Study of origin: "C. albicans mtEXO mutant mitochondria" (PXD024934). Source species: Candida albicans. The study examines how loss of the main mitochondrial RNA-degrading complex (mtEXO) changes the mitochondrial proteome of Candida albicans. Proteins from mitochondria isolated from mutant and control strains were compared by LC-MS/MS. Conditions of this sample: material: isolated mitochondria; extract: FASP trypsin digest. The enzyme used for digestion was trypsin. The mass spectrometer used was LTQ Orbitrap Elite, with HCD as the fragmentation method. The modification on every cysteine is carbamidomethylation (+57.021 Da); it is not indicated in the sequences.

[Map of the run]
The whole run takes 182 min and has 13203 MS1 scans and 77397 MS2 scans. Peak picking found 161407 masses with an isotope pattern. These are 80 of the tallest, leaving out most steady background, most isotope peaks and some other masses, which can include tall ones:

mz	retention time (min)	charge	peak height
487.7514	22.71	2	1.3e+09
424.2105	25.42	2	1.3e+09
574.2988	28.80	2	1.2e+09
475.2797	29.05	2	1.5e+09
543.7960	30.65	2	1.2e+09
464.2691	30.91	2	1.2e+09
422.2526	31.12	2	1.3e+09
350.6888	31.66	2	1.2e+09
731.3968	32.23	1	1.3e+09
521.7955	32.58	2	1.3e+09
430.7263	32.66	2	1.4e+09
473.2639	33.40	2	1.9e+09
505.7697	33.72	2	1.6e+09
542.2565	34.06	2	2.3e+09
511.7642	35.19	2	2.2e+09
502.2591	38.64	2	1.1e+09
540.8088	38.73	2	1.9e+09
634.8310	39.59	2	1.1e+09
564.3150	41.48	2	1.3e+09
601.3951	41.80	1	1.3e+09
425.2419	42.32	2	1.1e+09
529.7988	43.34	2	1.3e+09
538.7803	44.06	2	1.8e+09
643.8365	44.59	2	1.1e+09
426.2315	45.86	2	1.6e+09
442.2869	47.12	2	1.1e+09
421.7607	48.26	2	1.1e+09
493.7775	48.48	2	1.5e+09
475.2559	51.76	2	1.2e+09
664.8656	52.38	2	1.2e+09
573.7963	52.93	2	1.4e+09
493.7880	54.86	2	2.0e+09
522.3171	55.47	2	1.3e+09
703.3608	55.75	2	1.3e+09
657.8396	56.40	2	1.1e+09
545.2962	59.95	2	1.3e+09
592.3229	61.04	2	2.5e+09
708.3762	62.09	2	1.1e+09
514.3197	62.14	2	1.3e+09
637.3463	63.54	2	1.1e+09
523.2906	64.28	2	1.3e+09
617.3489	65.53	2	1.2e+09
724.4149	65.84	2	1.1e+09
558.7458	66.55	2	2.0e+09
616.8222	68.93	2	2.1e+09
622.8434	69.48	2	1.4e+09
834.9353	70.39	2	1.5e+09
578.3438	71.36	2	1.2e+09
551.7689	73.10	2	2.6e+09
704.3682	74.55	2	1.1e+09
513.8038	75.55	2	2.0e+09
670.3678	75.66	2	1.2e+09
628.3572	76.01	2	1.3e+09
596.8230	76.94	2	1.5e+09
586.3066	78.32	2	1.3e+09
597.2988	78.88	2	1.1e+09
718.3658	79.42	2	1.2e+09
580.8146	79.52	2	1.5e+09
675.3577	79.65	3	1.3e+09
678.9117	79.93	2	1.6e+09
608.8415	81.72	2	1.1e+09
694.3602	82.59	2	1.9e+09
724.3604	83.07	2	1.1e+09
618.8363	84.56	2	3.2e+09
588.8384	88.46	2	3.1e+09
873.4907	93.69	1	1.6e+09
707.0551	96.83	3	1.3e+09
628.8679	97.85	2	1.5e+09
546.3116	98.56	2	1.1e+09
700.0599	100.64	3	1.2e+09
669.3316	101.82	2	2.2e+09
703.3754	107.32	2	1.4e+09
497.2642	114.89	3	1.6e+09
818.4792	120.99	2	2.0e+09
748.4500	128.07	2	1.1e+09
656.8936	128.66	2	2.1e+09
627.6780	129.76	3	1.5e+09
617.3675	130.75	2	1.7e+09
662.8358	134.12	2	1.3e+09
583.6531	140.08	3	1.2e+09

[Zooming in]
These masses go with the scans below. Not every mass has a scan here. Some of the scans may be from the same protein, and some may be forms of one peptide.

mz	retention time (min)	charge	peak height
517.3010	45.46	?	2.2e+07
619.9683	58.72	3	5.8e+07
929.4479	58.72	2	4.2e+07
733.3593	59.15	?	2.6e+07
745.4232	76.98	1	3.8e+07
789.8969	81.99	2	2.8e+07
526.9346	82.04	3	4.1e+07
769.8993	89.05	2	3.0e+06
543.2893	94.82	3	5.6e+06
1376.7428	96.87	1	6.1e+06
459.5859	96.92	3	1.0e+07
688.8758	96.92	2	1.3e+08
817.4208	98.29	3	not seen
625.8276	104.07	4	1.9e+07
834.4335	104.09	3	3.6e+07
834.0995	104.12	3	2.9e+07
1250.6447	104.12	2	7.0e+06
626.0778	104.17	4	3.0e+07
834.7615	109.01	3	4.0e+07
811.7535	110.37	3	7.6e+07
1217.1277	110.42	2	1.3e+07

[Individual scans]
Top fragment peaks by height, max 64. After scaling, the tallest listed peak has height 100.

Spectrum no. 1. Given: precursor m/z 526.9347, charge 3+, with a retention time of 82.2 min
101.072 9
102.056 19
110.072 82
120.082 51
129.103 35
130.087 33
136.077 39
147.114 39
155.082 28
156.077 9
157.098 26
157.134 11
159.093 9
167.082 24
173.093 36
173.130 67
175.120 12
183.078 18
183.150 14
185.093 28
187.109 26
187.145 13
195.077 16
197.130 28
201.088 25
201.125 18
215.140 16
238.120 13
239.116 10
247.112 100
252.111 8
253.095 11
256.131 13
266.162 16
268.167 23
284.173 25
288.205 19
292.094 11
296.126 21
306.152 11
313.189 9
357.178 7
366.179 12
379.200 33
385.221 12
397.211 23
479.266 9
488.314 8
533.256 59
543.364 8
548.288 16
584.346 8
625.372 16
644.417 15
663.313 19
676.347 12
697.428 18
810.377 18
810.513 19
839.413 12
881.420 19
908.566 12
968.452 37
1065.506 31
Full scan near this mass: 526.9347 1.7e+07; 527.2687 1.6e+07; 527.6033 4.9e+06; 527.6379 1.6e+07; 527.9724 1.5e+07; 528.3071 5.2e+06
Fragment annotation: y(1) (147.114); y(2) (284.173); y(3) (385.221); y(4) (548.288); y(5) (663.313); y(6) (810.377); y(7) (881.420); y(8) (968.452); y(9) (1065.506); y(9)²⁺ (533.256); b(2) (201.088); y(1)-H2O (129.103); y(1)-NH3 (130.087); y(2)-H2O (266.162); b(2)-H2O (183.078); b(4)-H2O (397.211); a(1) (102.056); a(2) (173.093); internal PS-CO (157.098); internal PS-H2O (167.082); internal TV-CO (173.130); internal PS (185.093); internal IT-CO (187.145); internal VP (197.130); internal TV (201.125); internal IT (215.140); internal PSA-H2O (238.120); internal TH (239.116); internal PSA (256.131); H immonium (110.072); F immonium (120.082); Y immonium (136.077)
Proposed sequence: EAITVPSAFDYTHK - almost certain
From: Elongation factor G, mitochondrial (MEF1, Q5AL45)

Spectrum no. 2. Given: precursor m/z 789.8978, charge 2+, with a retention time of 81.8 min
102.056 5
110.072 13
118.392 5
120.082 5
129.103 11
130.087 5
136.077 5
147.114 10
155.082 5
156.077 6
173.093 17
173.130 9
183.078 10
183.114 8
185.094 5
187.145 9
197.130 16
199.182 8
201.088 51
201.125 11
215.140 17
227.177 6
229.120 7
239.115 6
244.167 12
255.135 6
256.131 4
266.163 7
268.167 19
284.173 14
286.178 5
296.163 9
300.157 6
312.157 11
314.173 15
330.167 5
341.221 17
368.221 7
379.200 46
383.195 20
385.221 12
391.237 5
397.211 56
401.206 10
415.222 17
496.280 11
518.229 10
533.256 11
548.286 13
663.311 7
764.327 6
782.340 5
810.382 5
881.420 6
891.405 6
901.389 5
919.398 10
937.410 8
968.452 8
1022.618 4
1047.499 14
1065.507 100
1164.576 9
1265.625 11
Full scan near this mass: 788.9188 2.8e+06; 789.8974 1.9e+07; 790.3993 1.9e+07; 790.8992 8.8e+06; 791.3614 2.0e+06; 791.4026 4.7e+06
Same neutral mass as scan 1, at another charge and at about the same time. The peaks in common include scan 1's y(3), y(4), y(5), y(6), y(7), y(8), y(9) and y(9)²⁺.
Fragment annotation: y(1) (147.114); y(2) (284.173); y(3) (385.221); y(4) (548.286); y(5) (663.311); y(6) (810.382); y(7) (881.420); y(8) (968.452); y(9) (1065.507); y(9)²⁺ (533.256); y(10) (1164.576); y(11) (1265.625); b(2) (201.088); b(3) (314.173); b(4) (415.222); y(1)-H2O (129.103); y(1)-NH3 (130.087); y(2)-H2O (266.163); y(9)-H2O (1047.499); b(2)-H2O (183.078); b(3)-H2O (296.163); b(4)-H2O (397.211); b(5)-H2O (496.280); a(1) (102.056); a(2) (173.093); a(3) (286.178); internal TV-CO (173.130); internal TV-H2O (183.114); internal PS (185.094); internal IT-CO (187.145); internal VP (197.130); internal TV (201.125); internal IT (215.140); internal TH (239.115); internal PSA (256.131); internal PSAFD (518.229); H immonium (110.072); F immonium (120.082); Y immonium (136.077)
Proposed sequence: EAITVPSAFDYTHK - almost certain
From: Elongation factor G, mitochondrial (MEF1, Q5AL45)

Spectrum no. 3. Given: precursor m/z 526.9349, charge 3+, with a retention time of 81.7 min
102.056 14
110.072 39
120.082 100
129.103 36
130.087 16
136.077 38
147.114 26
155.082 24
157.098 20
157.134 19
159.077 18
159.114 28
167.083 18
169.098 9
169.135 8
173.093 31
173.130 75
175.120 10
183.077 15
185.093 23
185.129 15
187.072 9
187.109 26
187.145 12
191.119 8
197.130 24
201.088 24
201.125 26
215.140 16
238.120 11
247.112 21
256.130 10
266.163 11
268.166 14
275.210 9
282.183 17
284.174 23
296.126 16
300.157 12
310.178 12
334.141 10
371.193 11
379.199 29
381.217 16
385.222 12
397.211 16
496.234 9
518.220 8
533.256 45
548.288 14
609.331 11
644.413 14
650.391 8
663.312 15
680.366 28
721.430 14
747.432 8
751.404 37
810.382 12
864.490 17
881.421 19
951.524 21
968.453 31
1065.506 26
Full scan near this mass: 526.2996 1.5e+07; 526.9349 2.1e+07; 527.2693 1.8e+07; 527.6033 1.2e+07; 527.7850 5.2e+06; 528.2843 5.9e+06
The same precursor as scan 1. Shared peaks include that scan's y(3), y(4), y(5), y(6), y(7), y(8), y(9) and y(9)²⁺.
Fragment annotation: y(1) (147.114); y(2) (284.174); y(3) (385.222); y(4) (548.288); y(5) (663.312); y(6) (810.382); y(7) (881.421); y(8) (968.453); y(9) (1065.506); y(9)²⁺ (533.256); b(2) (201.088); y(1)-H2O (129.103); y(1)-NH3 (130.087); y(2)-H2O (266.163); b(2)-H2O (183.077); b(4)-H2O (397.211); b(7)-H2O (680.366); b(8)-H2O (751.404); a(1) (102.056); a(2) (173.093); internal PS-CO (157.098); internal AI-CO (157.134); internal SA (159.077); internal PS-H2O (167.083); internal VP-CO (169.135); internal TV-CO (173.130); internal PS (185.093); internal AI (185.129); internal IT-CO (187.145); internal VP (197.130); internal TV (201.125); internal IT (215.140); internal PSA-H2O (238.120); internal PSA (256.130); internal AFD (334.141); H immonium (110.072); F immonium (120.082); Y immonium (136.077)
Proposed sequence: EAITVPSAFDYTHK - almost certain
From: Elongation factor G, mitochondrial (MEF1, Q5AL45)
Further peaks fit a co-eluting peptide: VSLAALDAYK (2+, m/z 525.80): b(2) (187.109); y(2) (310.178); y(3) (381.217); y(5) (609.331); y(8) (864.490); y(9) (951.524)

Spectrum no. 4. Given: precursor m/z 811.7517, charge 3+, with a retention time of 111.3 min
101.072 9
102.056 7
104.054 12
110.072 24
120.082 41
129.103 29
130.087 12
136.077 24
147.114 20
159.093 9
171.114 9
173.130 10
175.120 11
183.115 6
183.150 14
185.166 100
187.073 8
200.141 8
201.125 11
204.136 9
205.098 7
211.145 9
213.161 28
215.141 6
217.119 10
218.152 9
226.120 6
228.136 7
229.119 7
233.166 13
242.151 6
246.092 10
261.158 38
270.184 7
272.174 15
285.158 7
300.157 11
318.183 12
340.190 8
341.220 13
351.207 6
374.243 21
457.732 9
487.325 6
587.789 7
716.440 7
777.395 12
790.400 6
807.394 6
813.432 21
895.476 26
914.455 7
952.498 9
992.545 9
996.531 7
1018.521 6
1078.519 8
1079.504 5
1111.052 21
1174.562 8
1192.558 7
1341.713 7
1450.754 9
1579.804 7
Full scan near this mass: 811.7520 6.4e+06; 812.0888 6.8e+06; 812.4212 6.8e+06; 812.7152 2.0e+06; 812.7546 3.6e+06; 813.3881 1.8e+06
Fragment annotation: y(1) (147.114); y(2) (204.136); y(3) (261.158); y(4) (374.243); y(5) (487.325); y(7) (716.440); y(9) (992.545); y(13) (1450.754); y(14) (1579.804); y(14)²⁺ (790.400); y(16)²⁺ (895.476); y(17)²⁺ (952.498); y(20)²⁺ (1111.052); b(2) (213.161); b(3) (270.184); y(1)-H2O (129.103); y(1)-NH3 (130.087); a(2) (185.166); internal IG (171.114); internal PI-CO (183.150); internal GE (187.073); internal PI (211.145); internal IGG (228.136); internal QI (242.151); internal MN (246.092); internal IGE (300.157); internal PIE (340.190); internal IIGG (341.220); Q immonium (101.072); E immonium (102.056); M immonium (104.054); F immonium (120.082)
Proposed sequence: VIGEMNPIESENKFETQIIGGK - almost certain
From: Elongation factor G, mitochondrial (MEF1, Q5AL45)

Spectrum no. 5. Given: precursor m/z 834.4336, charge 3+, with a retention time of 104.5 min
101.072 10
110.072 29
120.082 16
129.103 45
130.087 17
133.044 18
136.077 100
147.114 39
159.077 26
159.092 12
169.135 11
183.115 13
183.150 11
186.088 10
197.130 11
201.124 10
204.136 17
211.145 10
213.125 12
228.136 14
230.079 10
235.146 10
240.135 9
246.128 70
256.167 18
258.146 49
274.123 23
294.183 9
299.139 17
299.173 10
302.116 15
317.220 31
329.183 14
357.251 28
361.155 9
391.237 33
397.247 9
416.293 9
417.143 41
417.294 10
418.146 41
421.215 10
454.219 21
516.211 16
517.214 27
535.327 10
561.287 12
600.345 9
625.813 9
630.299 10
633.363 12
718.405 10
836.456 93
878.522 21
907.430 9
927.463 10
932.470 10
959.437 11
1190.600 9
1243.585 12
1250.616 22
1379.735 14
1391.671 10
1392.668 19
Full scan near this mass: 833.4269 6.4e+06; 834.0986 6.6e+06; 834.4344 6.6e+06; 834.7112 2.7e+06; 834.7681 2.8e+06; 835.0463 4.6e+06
Fragment annotation: y(1) (147.114); y(2) (294.183); y(3)²⁺ (183.115); y(5) (535.327); y(7)²⁺ (391.237); y(8) (878.522); y(13) (1379.735); b(2) (230.079); b(8) (907.430); b(8)²⁺ (454.219); b(10)²⁺ (561.287); y(1)-H2O (129.103); y(1)-NH3 (130.087); H immonium (110.072); F immonium (120.082)
Proposed sequence: DNSEKPVHLTPSTSEPFVGLAFK as its M+1 isotope - highly likely
From: Elongation factor G, mitochondrial (MEF1, Q5AL45)

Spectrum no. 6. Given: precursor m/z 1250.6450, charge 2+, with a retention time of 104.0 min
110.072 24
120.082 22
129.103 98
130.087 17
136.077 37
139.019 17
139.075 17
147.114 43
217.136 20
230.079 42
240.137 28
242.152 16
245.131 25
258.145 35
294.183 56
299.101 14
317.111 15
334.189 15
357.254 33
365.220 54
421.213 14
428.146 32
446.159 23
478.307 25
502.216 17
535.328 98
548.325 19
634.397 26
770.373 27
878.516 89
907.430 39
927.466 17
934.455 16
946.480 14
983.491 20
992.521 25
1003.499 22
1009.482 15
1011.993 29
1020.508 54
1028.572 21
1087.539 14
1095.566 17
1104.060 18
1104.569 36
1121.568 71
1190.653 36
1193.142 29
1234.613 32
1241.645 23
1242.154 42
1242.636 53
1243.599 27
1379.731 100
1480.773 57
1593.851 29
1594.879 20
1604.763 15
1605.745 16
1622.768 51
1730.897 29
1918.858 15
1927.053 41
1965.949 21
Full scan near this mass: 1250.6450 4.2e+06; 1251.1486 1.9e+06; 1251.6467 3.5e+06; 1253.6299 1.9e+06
Fragment annotation: y(1) (147.114); y(2) (294.183); y(3) (365.220); y(4) (478.307); y(5) (535.328); y(6) (634.397); y(8) (878.516); y(13) (1379.731); y(14) (1480.773); y(15) (1593.851); y(16) (1730.897); y(18) (1927.053); y(22)²⁺ (1193.142); b(2) (230.079); b(3) (317.111); b(4) (446.159); b(7) (770.373); b(8) (907.430); b(9) (1020.508); b(10) (1121.568); b(15) (1622.768); b(18) (1965.949); b(18)²⁺ (983.491); b(19)²⁺ (1011.993); b(21)²⁺ (1104.060); y(1)-H2O (129.103); y(1)-NH3 (130.087); b(3)-H2O (299.101); b(4)-H2O (428.146); b(9)-NH3 (1003.499); b(15)-H2O (1604.763); b(15)-NH3 (1605.745); b(21)-NH3²⁺ (1095.566); a(9) (992.521); prec-H2O²⁺ (1241.645); prec-NH3²⁺ (1242.154); internal PF-CO (217.136); internal EK-H2O (240.137); internal GLA (242.152); internal PF (245.131); internal EK (258.145); internal PVH (334.189); internal PSTSE (502.216); internal PVHLT (548.325); H immonium (110.072); F immonium (120.082); b(21)²⁺ iso1 (1104.569)
Proposed sequence: DNSEKPVHLTPSTSEPFVGLAFK - almost certain
From: Elongation factor G, mitochondrial (MEF1, Q5AL45)

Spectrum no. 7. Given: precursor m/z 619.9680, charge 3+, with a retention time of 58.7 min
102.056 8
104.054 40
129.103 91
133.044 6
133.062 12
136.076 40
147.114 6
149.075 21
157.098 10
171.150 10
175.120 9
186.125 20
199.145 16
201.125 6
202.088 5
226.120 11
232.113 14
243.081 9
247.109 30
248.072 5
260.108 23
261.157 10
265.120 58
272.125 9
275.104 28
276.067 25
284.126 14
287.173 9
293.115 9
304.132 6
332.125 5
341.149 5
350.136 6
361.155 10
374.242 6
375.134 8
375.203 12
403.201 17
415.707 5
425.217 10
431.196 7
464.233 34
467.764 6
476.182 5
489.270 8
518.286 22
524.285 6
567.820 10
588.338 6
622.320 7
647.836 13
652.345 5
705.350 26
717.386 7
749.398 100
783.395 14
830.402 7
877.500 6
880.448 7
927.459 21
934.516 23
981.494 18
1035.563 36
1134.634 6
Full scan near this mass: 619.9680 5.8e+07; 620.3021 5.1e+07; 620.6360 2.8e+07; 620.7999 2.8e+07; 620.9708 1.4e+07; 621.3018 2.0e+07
Fragment annotation: y(1) (175.120); y(3) (425.217); y(4) (524.285); y(5) (652.345); y(6) (749.398); y(6)²⁺ (375.203); y(7) (877.500); y(8) (934.516); y(8)²⁺ (467.764); y(9) (1035.563); y(9)²⁺ (518.286); y(10) (1134.634); y(10)²⁺ (567.820); y(11)²⁺ (647.836); y(12)²⁺ (705.350); y(14)²⁺ (783.395); b(2) (293.115); b(3) (350.136); b(2)-H2O (275.104); b(3)-H2O (332.125); b(4)-H2O (431.196); a(1) (102.056); a(2) (265.120); internal GV-CO (129.103); internal GV (157.098); internal GK (186.125); internal VT (201.125); internal PQ (226.120); internal DC-CO (248.072); internal GVD (272.125); internal DC (276.067); internal TGK (287.173); internal VDC (375.134); internal DCVT (476.182); C(cam) immonium (133.044); Y immonium (136.076)
Proposed sequence: EYGVDCVTGKPQVSYR - almost certain
From: Elongation factor G, mitochondrial (MEF1, Q5AL45)
Further peaks fit a co-eluting peptide: MQTYEVDLNK (2+, m/z 620.80): y(1) (147.114); b(2) (260.108); y(2) (261.157); b(3) (361.155); y(3) (374.242); y(4) (489.270); y(5) (588.338); y(6) (717.386); y(7) (880.448); y(8) (981.494)

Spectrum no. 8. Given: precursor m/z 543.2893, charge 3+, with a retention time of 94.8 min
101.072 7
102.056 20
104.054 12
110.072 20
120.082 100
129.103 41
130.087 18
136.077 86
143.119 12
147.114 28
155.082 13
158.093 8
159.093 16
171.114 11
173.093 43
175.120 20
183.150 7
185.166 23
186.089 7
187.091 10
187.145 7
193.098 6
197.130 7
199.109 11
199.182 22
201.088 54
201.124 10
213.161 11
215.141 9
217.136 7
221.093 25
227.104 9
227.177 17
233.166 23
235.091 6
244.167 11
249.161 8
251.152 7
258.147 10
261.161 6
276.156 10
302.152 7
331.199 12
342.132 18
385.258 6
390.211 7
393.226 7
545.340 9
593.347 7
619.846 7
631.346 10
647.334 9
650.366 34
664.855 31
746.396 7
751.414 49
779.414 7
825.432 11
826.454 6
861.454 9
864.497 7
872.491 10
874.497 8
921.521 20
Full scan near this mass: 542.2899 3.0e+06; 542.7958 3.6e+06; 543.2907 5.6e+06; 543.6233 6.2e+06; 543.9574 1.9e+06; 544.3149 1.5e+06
Fragment annotation: y(1) (147.114); y(2) (276.156); y(6) (746.396); y(7) (874.497); y(11)²⁺ (664.855); b(2) (201.088); y(1)-H2O (129.103); y(1)-NH3 (130.087); y(2)-H2O (258.147); a(2) (173.093); E immonium (102.056)
Proposed sequence: AEVPEDLKELVEEK - highly likely
From: Elongation factor G, mitochondrial (MEF1, Q5AL45)
Further peaks fit a co-eluting peptide: YGLTGSIFAR (2+, m/z 542.80): y(1) (175.120); b(2) (221.093); y(3) (393.226); y(5) (593.347); y(6) (650.366); y(7) (751.414); y(8) (864.497); y(9) (921.521)

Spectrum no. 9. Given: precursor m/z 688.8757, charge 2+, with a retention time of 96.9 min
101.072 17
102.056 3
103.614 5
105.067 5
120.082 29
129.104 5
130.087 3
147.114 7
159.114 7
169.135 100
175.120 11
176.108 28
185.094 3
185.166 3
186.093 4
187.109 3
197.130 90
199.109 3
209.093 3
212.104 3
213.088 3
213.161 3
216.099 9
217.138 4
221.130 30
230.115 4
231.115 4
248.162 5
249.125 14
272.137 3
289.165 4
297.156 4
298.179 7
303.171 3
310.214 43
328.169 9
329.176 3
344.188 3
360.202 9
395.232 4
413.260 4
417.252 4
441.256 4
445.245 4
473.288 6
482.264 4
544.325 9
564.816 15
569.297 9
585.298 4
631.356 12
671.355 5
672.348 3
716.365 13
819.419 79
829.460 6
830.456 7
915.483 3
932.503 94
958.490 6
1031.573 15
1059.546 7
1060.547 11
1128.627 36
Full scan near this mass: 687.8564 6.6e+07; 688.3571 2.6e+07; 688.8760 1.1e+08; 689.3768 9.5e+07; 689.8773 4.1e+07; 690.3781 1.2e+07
Fragment annotation: y(1) (175.120); y(2) (289.165); y(3) (360.202); y(4) (473.288); y(5) (544.325); y(6) (631.356); y(8) (819.419); y(9) (932.503); y(10) (1031.573); y(11) (1128.627); y(11)²⁺ (564.816); b(2) (249.125); b(4) (445.245); y(2)-NH3 (272.137); y(9)-NH3 (915.483); b(2)-H2O (231.115); b(3)-H2O (328.169); a(2) (221.130); a(4) (417.252); internal PV-CO (169.135); internal VL-CO (185.166); internal PV (197.130); internal TP (199.109); internal VL (213.161); internal GSA (216.099); internal TPV (298.179); internal PVL (310.214); internal PVLM (441.256); F immonium (120.082)
Proposed sequence: FTPVLMGSALANR - almost certain
From: Elongation factor G, mitochondrial (MEF1, Q5AL45)
Further peaks fit a co-eluting peptide: VSQTELFSSFTK (2+, m/z 687.35): y(1) (147.114); b(2) (187.109); y(2) (248.162); y(3) (395.232); y(4) (482.264); y(5) (569.297); y(6) (716.365); y(8) (958.490); y(9) (1059.546)

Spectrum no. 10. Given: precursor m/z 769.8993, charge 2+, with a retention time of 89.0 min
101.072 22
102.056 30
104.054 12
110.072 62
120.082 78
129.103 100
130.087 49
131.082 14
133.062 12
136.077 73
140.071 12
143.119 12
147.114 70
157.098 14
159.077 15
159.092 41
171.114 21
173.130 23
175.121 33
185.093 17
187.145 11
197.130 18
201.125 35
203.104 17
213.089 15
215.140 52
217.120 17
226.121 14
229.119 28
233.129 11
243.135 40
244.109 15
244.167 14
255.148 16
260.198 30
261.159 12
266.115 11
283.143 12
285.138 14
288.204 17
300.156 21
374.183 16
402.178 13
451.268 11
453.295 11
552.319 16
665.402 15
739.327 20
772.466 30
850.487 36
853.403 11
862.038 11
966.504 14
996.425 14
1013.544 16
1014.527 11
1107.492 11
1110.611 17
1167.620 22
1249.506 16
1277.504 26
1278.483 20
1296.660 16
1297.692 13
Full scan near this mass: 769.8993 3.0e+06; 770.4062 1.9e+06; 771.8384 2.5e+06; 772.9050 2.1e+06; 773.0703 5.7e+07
Fragment annotation: y(1) (175.121); y(2) (288.204); y(3) (451.268); y(4) (552.319); y(5) (665.402); y(7) (850.487); y(8) (1013.544); y(9) (1110.611); y(10) (1167.620); y(11) (1296.660); b(2) (243.135); a(2) (215.140); Q immonium (101.072); E immonium (102.056); Y immonium (136.077)
Proposed sequence: LEEGPYGQLTYIR - almost certain
From: Elongation factor G, mitochondrial (MEF1, Q5AL45)

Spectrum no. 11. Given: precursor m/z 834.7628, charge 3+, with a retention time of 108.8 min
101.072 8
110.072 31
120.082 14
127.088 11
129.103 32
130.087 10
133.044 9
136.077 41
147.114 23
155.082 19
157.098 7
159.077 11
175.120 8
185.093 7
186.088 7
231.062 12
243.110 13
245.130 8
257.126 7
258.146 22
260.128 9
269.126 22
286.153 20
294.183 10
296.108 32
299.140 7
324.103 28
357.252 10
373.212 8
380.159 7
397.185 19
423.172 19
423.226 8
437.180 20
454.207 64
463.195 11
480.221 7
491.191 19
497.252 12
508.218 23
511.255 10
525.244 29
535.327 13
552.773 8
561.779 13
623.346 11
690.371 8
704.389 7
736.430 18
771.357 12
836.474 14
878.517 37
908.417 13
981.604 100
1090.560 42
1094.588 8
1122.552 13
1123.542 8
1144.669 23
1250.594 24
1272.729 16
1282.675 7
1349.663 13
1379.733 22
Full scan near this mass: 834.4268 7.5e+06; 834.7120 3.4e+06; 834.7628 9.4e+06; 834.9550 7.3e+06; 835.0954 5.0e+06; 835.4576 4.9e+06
Fragment annotation: y(1) (147.114); y(2) (294.183); y(5) (535.327); y(8) (878.517); y(10) (1094.588); y(12) (1282.675); y(13) (1379.733); y(13)²⁺ (690.371); b(2) (231.062); b(7) (771.357); b(8) (908.417); b(9)²⁺ (511.255); b(10) (1122.552); b(10)²⁺ (561.779); y(1)-H2O (129.103); y(1)-NH3 (130.087); b(10)-H2O²⁺ (552.773); H immonium (110.072); F immonium (120.082)
Proposed sequence: DN[+0.9840]SEKPVHLTPSTSEPFVGLAFK as its M+1 isotope - highly likely
From: Elongation factor G, mitochondrial (MEF1, Q5AL45)

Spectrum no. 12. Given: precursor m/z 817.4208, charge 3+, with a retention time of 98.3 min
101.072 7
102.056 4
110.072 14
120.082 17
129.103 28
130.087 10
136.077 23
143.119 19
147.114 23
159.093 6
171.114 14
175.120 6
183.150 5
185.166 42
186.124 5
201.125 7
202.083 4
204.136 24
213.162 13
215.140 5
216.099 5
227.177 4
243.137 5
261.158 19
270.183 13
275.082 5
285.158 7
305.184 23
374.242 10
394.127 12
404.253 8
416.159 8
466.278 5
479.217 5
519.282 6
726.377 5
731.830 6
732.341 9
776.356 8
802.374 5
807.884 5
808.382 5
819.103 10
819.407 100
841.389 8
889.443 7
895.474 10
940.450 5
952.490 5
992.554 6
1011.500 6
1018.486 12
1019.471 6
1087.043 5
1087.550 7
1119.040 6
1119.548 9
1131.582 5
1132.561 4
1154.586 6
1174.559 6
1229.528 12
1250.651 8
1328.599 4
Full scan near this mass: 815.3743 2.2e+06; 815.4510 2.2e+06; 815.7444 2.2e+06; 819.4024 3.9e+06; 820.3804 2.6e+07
Fragment annotation: y(1) (147.114); y(2) (204.136); y(3) (261.158); y(4) (374.242); y(9) (992.554); y(16)²⁺ (895.474); y(17)²⁺ (952.490); y(20)²⁺ (1119.040); b(2) (213.162); b(3) (270.183); y(1)-H2O (129.103); y(1)-NH3 (130.087); y(2)-H2O (186.124); y(20)-CH4SO²⁺ (1087.043); a(2) (185.166); Q immonium (101.072); E immonium (102.056); F immonium (120.082); y(20)-CH4SO²⁺ iso1 (1087.550); y(20)²⁺ iso1 (1119.548)
Proposed sequence: VIGEM[+15.9949]NPIESENKFETQIIGGK as its M+1 isotope - highly likely
From: Elongation factor G, mitochondrial (MEF1, Q5AL45)

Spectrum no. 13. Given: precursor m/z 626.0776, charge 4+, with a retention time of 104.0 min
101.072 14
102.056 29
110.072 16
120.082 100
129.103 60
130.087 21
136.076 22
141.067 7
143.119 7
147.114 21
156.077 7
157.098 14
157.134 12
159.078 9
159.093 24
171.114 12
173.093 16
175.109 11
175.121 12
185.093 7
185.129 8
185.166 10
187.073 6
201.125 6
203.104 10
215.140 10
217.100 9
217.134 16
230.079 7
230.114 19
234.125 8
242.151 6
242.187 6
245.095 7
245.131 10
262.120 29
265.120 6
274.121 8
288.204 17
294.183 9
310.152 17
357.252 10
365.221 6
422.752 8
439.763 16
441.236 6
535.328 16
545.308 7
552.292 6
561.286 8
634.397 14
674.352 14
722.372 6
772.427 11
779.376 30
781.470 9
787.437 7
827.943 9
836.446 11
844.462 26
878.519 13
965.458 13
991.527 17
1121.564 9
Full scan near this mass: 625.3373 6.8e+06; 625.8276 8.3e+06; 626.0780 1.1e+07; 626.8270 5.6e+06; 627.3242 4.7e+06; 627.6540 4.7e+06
Fragment annotation: y(1) (147.114); y(2) (294.183); y(3) (365.221); y(5) (535.328); y(6) (634.397); y(7) (781.470); y(8) (878.519); y(8)²⁺ (439.763); b(2) (230.079); b(10) (1121.564); b(10)²⁺ (561.286); y(1)-H2O (129.103); y(1)-NH3 (130.087); internal GLA (242.151); E immonium (102.056); H immonium (110.072); F immonium (120.082)
Proposed sequence: DNSEKPVHLTPSTSEPFVGLAFK as its M+1 isotope - highly likely
From: Elongation factor G, mitochondrial (MEF1, Q5AL45)

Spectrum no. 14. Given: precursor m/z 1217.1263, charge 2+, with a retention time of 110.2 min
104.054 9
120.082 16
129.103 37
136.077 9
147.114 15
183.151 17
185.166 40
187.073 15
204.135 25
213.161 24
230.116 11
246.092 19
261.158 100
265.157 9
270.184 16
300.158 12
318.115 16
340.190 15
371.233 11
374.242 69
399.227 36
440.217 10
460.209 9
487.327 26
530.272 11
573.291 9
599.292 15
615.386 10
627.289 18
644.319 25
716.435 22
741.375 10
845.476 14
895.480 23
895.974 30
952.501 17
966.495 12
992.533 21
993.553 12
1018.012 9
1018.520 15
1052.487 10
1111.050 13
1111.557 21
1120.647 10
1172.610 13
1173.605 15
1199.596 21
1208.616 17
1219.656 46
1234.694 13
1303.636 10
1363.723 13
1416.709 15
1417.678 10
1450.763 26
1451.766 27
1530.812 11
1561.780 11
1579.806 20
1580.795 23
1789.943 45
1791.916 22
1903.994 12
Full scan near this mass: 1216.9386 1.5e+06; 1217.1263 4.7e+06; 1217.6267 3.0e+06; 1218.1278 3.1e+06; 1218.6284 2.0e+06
Same neutral mass as scan 4, at another charge. The peaks in common include that scan's y(4), y(5), y(7), y(13), y(14), y(16)²⁺, y(17)²⁺ and y(20)²⁺.
Fragment annotation: y(1) (147.114); y(2) (204.135); y(3) (261.158); y(4) (374.242); y(5) (487.327); y(6) (615.386); y(7) (716.435); y(8) (845.476); y(10) (1120.647); y(11) (1234.694); y(12) (1363.723); y(13) (1450.763); y(14) (1579.806); y(16) (1789.943); y(16)²⁺ (895.480); y(17) (1903.994); y(17)²⁺ (952.501); y(18)²⁺ (1018.012); y(20)²⁺ (1111.050); b(2) (213.161); b(3) (270.184); b(4) (399.227); b(5) (530.272); b(6) (644.319); y(1)-H2O (129.103); b(6)-NH3 (627.289); a(2) (185.166); a(4) (371.233); prec-NH3²⁺ (1208.616); internal GE (187.073); internal TQ (230.116); internal MN (246.092); internal IGE (300.158); internal GEM (318.115); internal PIE (340.190); M immonium (104.054); F immonium (120.082); y(16)²⁺ iso1 (895.974); y(18)²⁺ iso1 (1018.520); y(20)²⁺ iso1 (1111.557); y(13) iso1 (1451.766)
Proposed sequence: VIGEMNPIESENKFETQIIGGK - almost certain
From: Elongation factor G, mitochondrial (MEF1, Q5AL45)

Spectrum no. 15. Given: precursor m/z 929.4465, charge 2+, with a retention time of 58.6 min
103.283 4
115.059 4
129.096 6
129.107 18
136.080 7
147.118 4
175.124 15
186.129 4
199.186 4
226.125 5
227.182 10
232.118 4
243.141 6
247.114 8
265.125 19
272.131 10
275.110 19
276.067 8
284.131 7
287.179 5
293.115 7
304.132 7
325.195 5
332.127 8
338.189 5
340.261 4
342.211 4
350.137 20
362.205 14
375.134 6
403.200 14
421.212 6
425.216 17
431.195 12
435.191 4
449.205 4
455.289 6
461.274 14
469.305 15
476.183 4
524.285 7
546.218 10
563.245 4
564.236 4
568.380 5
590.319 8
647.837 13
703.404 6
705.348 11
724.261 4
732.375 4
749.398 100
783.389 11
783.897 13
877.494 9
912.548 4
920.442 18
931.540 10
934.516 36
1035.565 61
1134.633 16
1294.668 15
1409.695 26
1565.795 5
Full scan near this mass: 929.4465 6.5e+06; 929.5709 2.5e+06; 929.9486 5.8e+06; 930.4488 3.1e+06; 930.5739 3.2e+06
The same neutral mass as scan 7, at another charge and at about the same time. The peaks in common include that scan's y(6), y(7), y(8), y(9), y(10), y(11)²⁺, y(12)²⁺ and y(14)²⁺.
Fragment annotation: y(3) (425.216); y(4) (524.285); y(6) (749.398); y(7) (877.494); y(8) (934.516); y(9) (1035.565); y(10) (1134.633); y(11) (1294.668); y(11)²⁺ (647.837); y(12) (1409.695); y(12)²⁺ (705.348); y(14) (1565.795); y(14)²⁺ (783.389); b(2) (293.115); b(3) (350.137); b(4) (449.205); b(5) (564.236); b(6) (724.261); y(6)-NH3 (732.375); b(3)-H2O (332.127); b(4)-H2O (431.195); b(5)-H2O (546.218); a(4) (421.212); prec-H2O²⁺ (920.442); internal DC (276.067); internal VDC (375.134); internal YGVD (435.191); internal DCVT (476.183); y(14)²⁺ iso1 (783.897)
Proposed sequence: EYGVDCVTGKPQVSYR - almost certain
From: Elongation factor G, mitochondrial (MEF1, Q5AL45)

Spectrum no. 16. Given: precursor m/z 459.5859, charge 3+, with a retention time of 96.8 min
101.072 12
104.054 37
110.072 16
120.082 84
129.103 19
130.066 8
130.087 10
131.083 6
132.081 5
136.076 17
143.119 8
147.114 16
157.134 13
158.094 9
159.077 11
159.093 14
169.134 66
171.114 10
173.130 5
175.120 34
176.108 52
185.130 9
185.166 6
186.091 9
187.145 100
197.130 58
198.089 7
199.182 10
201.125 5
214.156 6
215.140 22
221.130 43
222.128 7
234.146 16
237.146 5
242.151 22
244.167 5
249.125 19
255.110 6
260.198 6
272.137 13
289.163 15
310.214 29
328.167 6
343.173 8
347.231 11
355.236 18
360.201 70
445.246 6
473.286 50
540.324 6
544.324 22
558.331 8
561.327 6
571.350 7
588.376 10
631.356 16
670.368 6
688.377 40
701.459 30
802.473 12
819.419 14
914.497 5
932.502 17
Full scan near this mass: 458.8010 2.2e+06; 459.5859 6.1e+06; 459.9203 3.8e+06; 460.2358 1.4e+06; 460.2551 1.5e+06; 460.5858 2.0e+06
Same neutral mass as scan 9, at another charge and at about the same time. Recurring here: that scan's y(1), y(2), y(3), y(4), y(5), y(6), y(8) and y(9).
Fragment annotation: y(1) (175.120); y(2) (289.163); y(3) (360.201); y(4) (473.286); y(4)²⁺ (237.146); y(5) (544.324); y(6) (631.356); y(7) (688.377); y(8) (819.419); y(9) (932.502); b(2) (249.125); b(4) (445.246); b(5) (558.331); y(1)-NH3 (158.094); y(2)-NH3 (272.137); y(3)-NH3 (343.173); y(7)-H2O (670.368); y(9)-H2O (914.497); b(3)-H2O (328.167); b(5)-H2O (540.324); a(2) (221.130); internal SA-CO (131.083); internal AL-CO (157.134); internal SA (159.077); internal PV-CO (169.134); internal AL (185.130); internal PV (197.130); internal PVL (310.214); M immonium (104.054); F immonium (120.082)
Proposed sequence: FTPVLMGSALANR - almost certain
From: Elongation factor G, mitochondrial (MEF1, Q5AL45)

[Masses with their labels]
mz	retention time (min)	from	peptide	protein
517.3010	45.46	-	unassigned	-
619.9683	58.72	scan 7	EYGVDCVTGKPQVSYR	MEF1
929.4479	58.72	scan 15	EYGVDCVTGKPQVSYR	MEF1
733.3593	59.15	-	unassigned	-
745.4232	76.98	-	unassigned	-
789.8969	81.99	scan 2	EAITVPSAFDYTHK	MEF1
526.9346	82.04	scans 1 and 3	EAITVPSAFDYTHK	MEF1
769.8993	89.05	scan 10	LEEGPYGQLTYIR	MEF1
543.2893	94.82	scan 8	AEVPEDLKELVEEK	MEF1
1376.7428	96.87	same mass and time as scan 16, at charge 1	FTPVLMGSALANR	MEF1
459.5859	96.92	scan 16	FTPVLMGSALANR	MEF1
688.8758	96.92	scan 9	FTPVLMGSALANR	MEF1
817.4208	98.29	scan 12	VIGEM[+15.9949]NPIESENKFETQIIGGK as its M+1 isotope	MEF1
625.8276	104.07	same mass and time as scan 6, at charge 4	DNSEKPVHLTPSTSEPFVGLAFK	MEF1
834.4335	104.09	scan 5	DNSEKPVHLTPSTSEPFVGLAFK as its M+1 isotope	MEF1
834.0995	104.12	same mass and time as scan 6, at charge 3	DNSEKPVHLTPSTSEPFVGLAFK	MEF1
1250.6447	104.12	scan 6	DNSEKPVHLTPSTSEPFVGLAFK	MEF1
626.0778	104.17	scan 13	DNSEKPVHLTPSTSEPFVGLAFK as its M+1 isotope	MEF1
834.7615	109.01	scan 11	DN[+0.9840]SEKPVHLTPSTSEPFVGLAFK as its M+1 isotope	MEF1
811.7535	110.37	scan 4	VIGEMNPIESENKFETQIIGGK	MEF1
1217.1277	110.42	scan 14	VIGEMNPIESENKFETQIIGGK	MEF1

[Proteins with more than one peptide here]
- Scans 1, 2, 3, 4, 5, 6, 7, 8, 9, 10, 11, 12, 13, 14, 15 and 16: 7 peptides of Elongation factor G, mitochondrial (MEF1, Q5AL45). These scans cover residues 262-275, 318-330, 359-394, 533-562 and 574-595 of its 761 residues.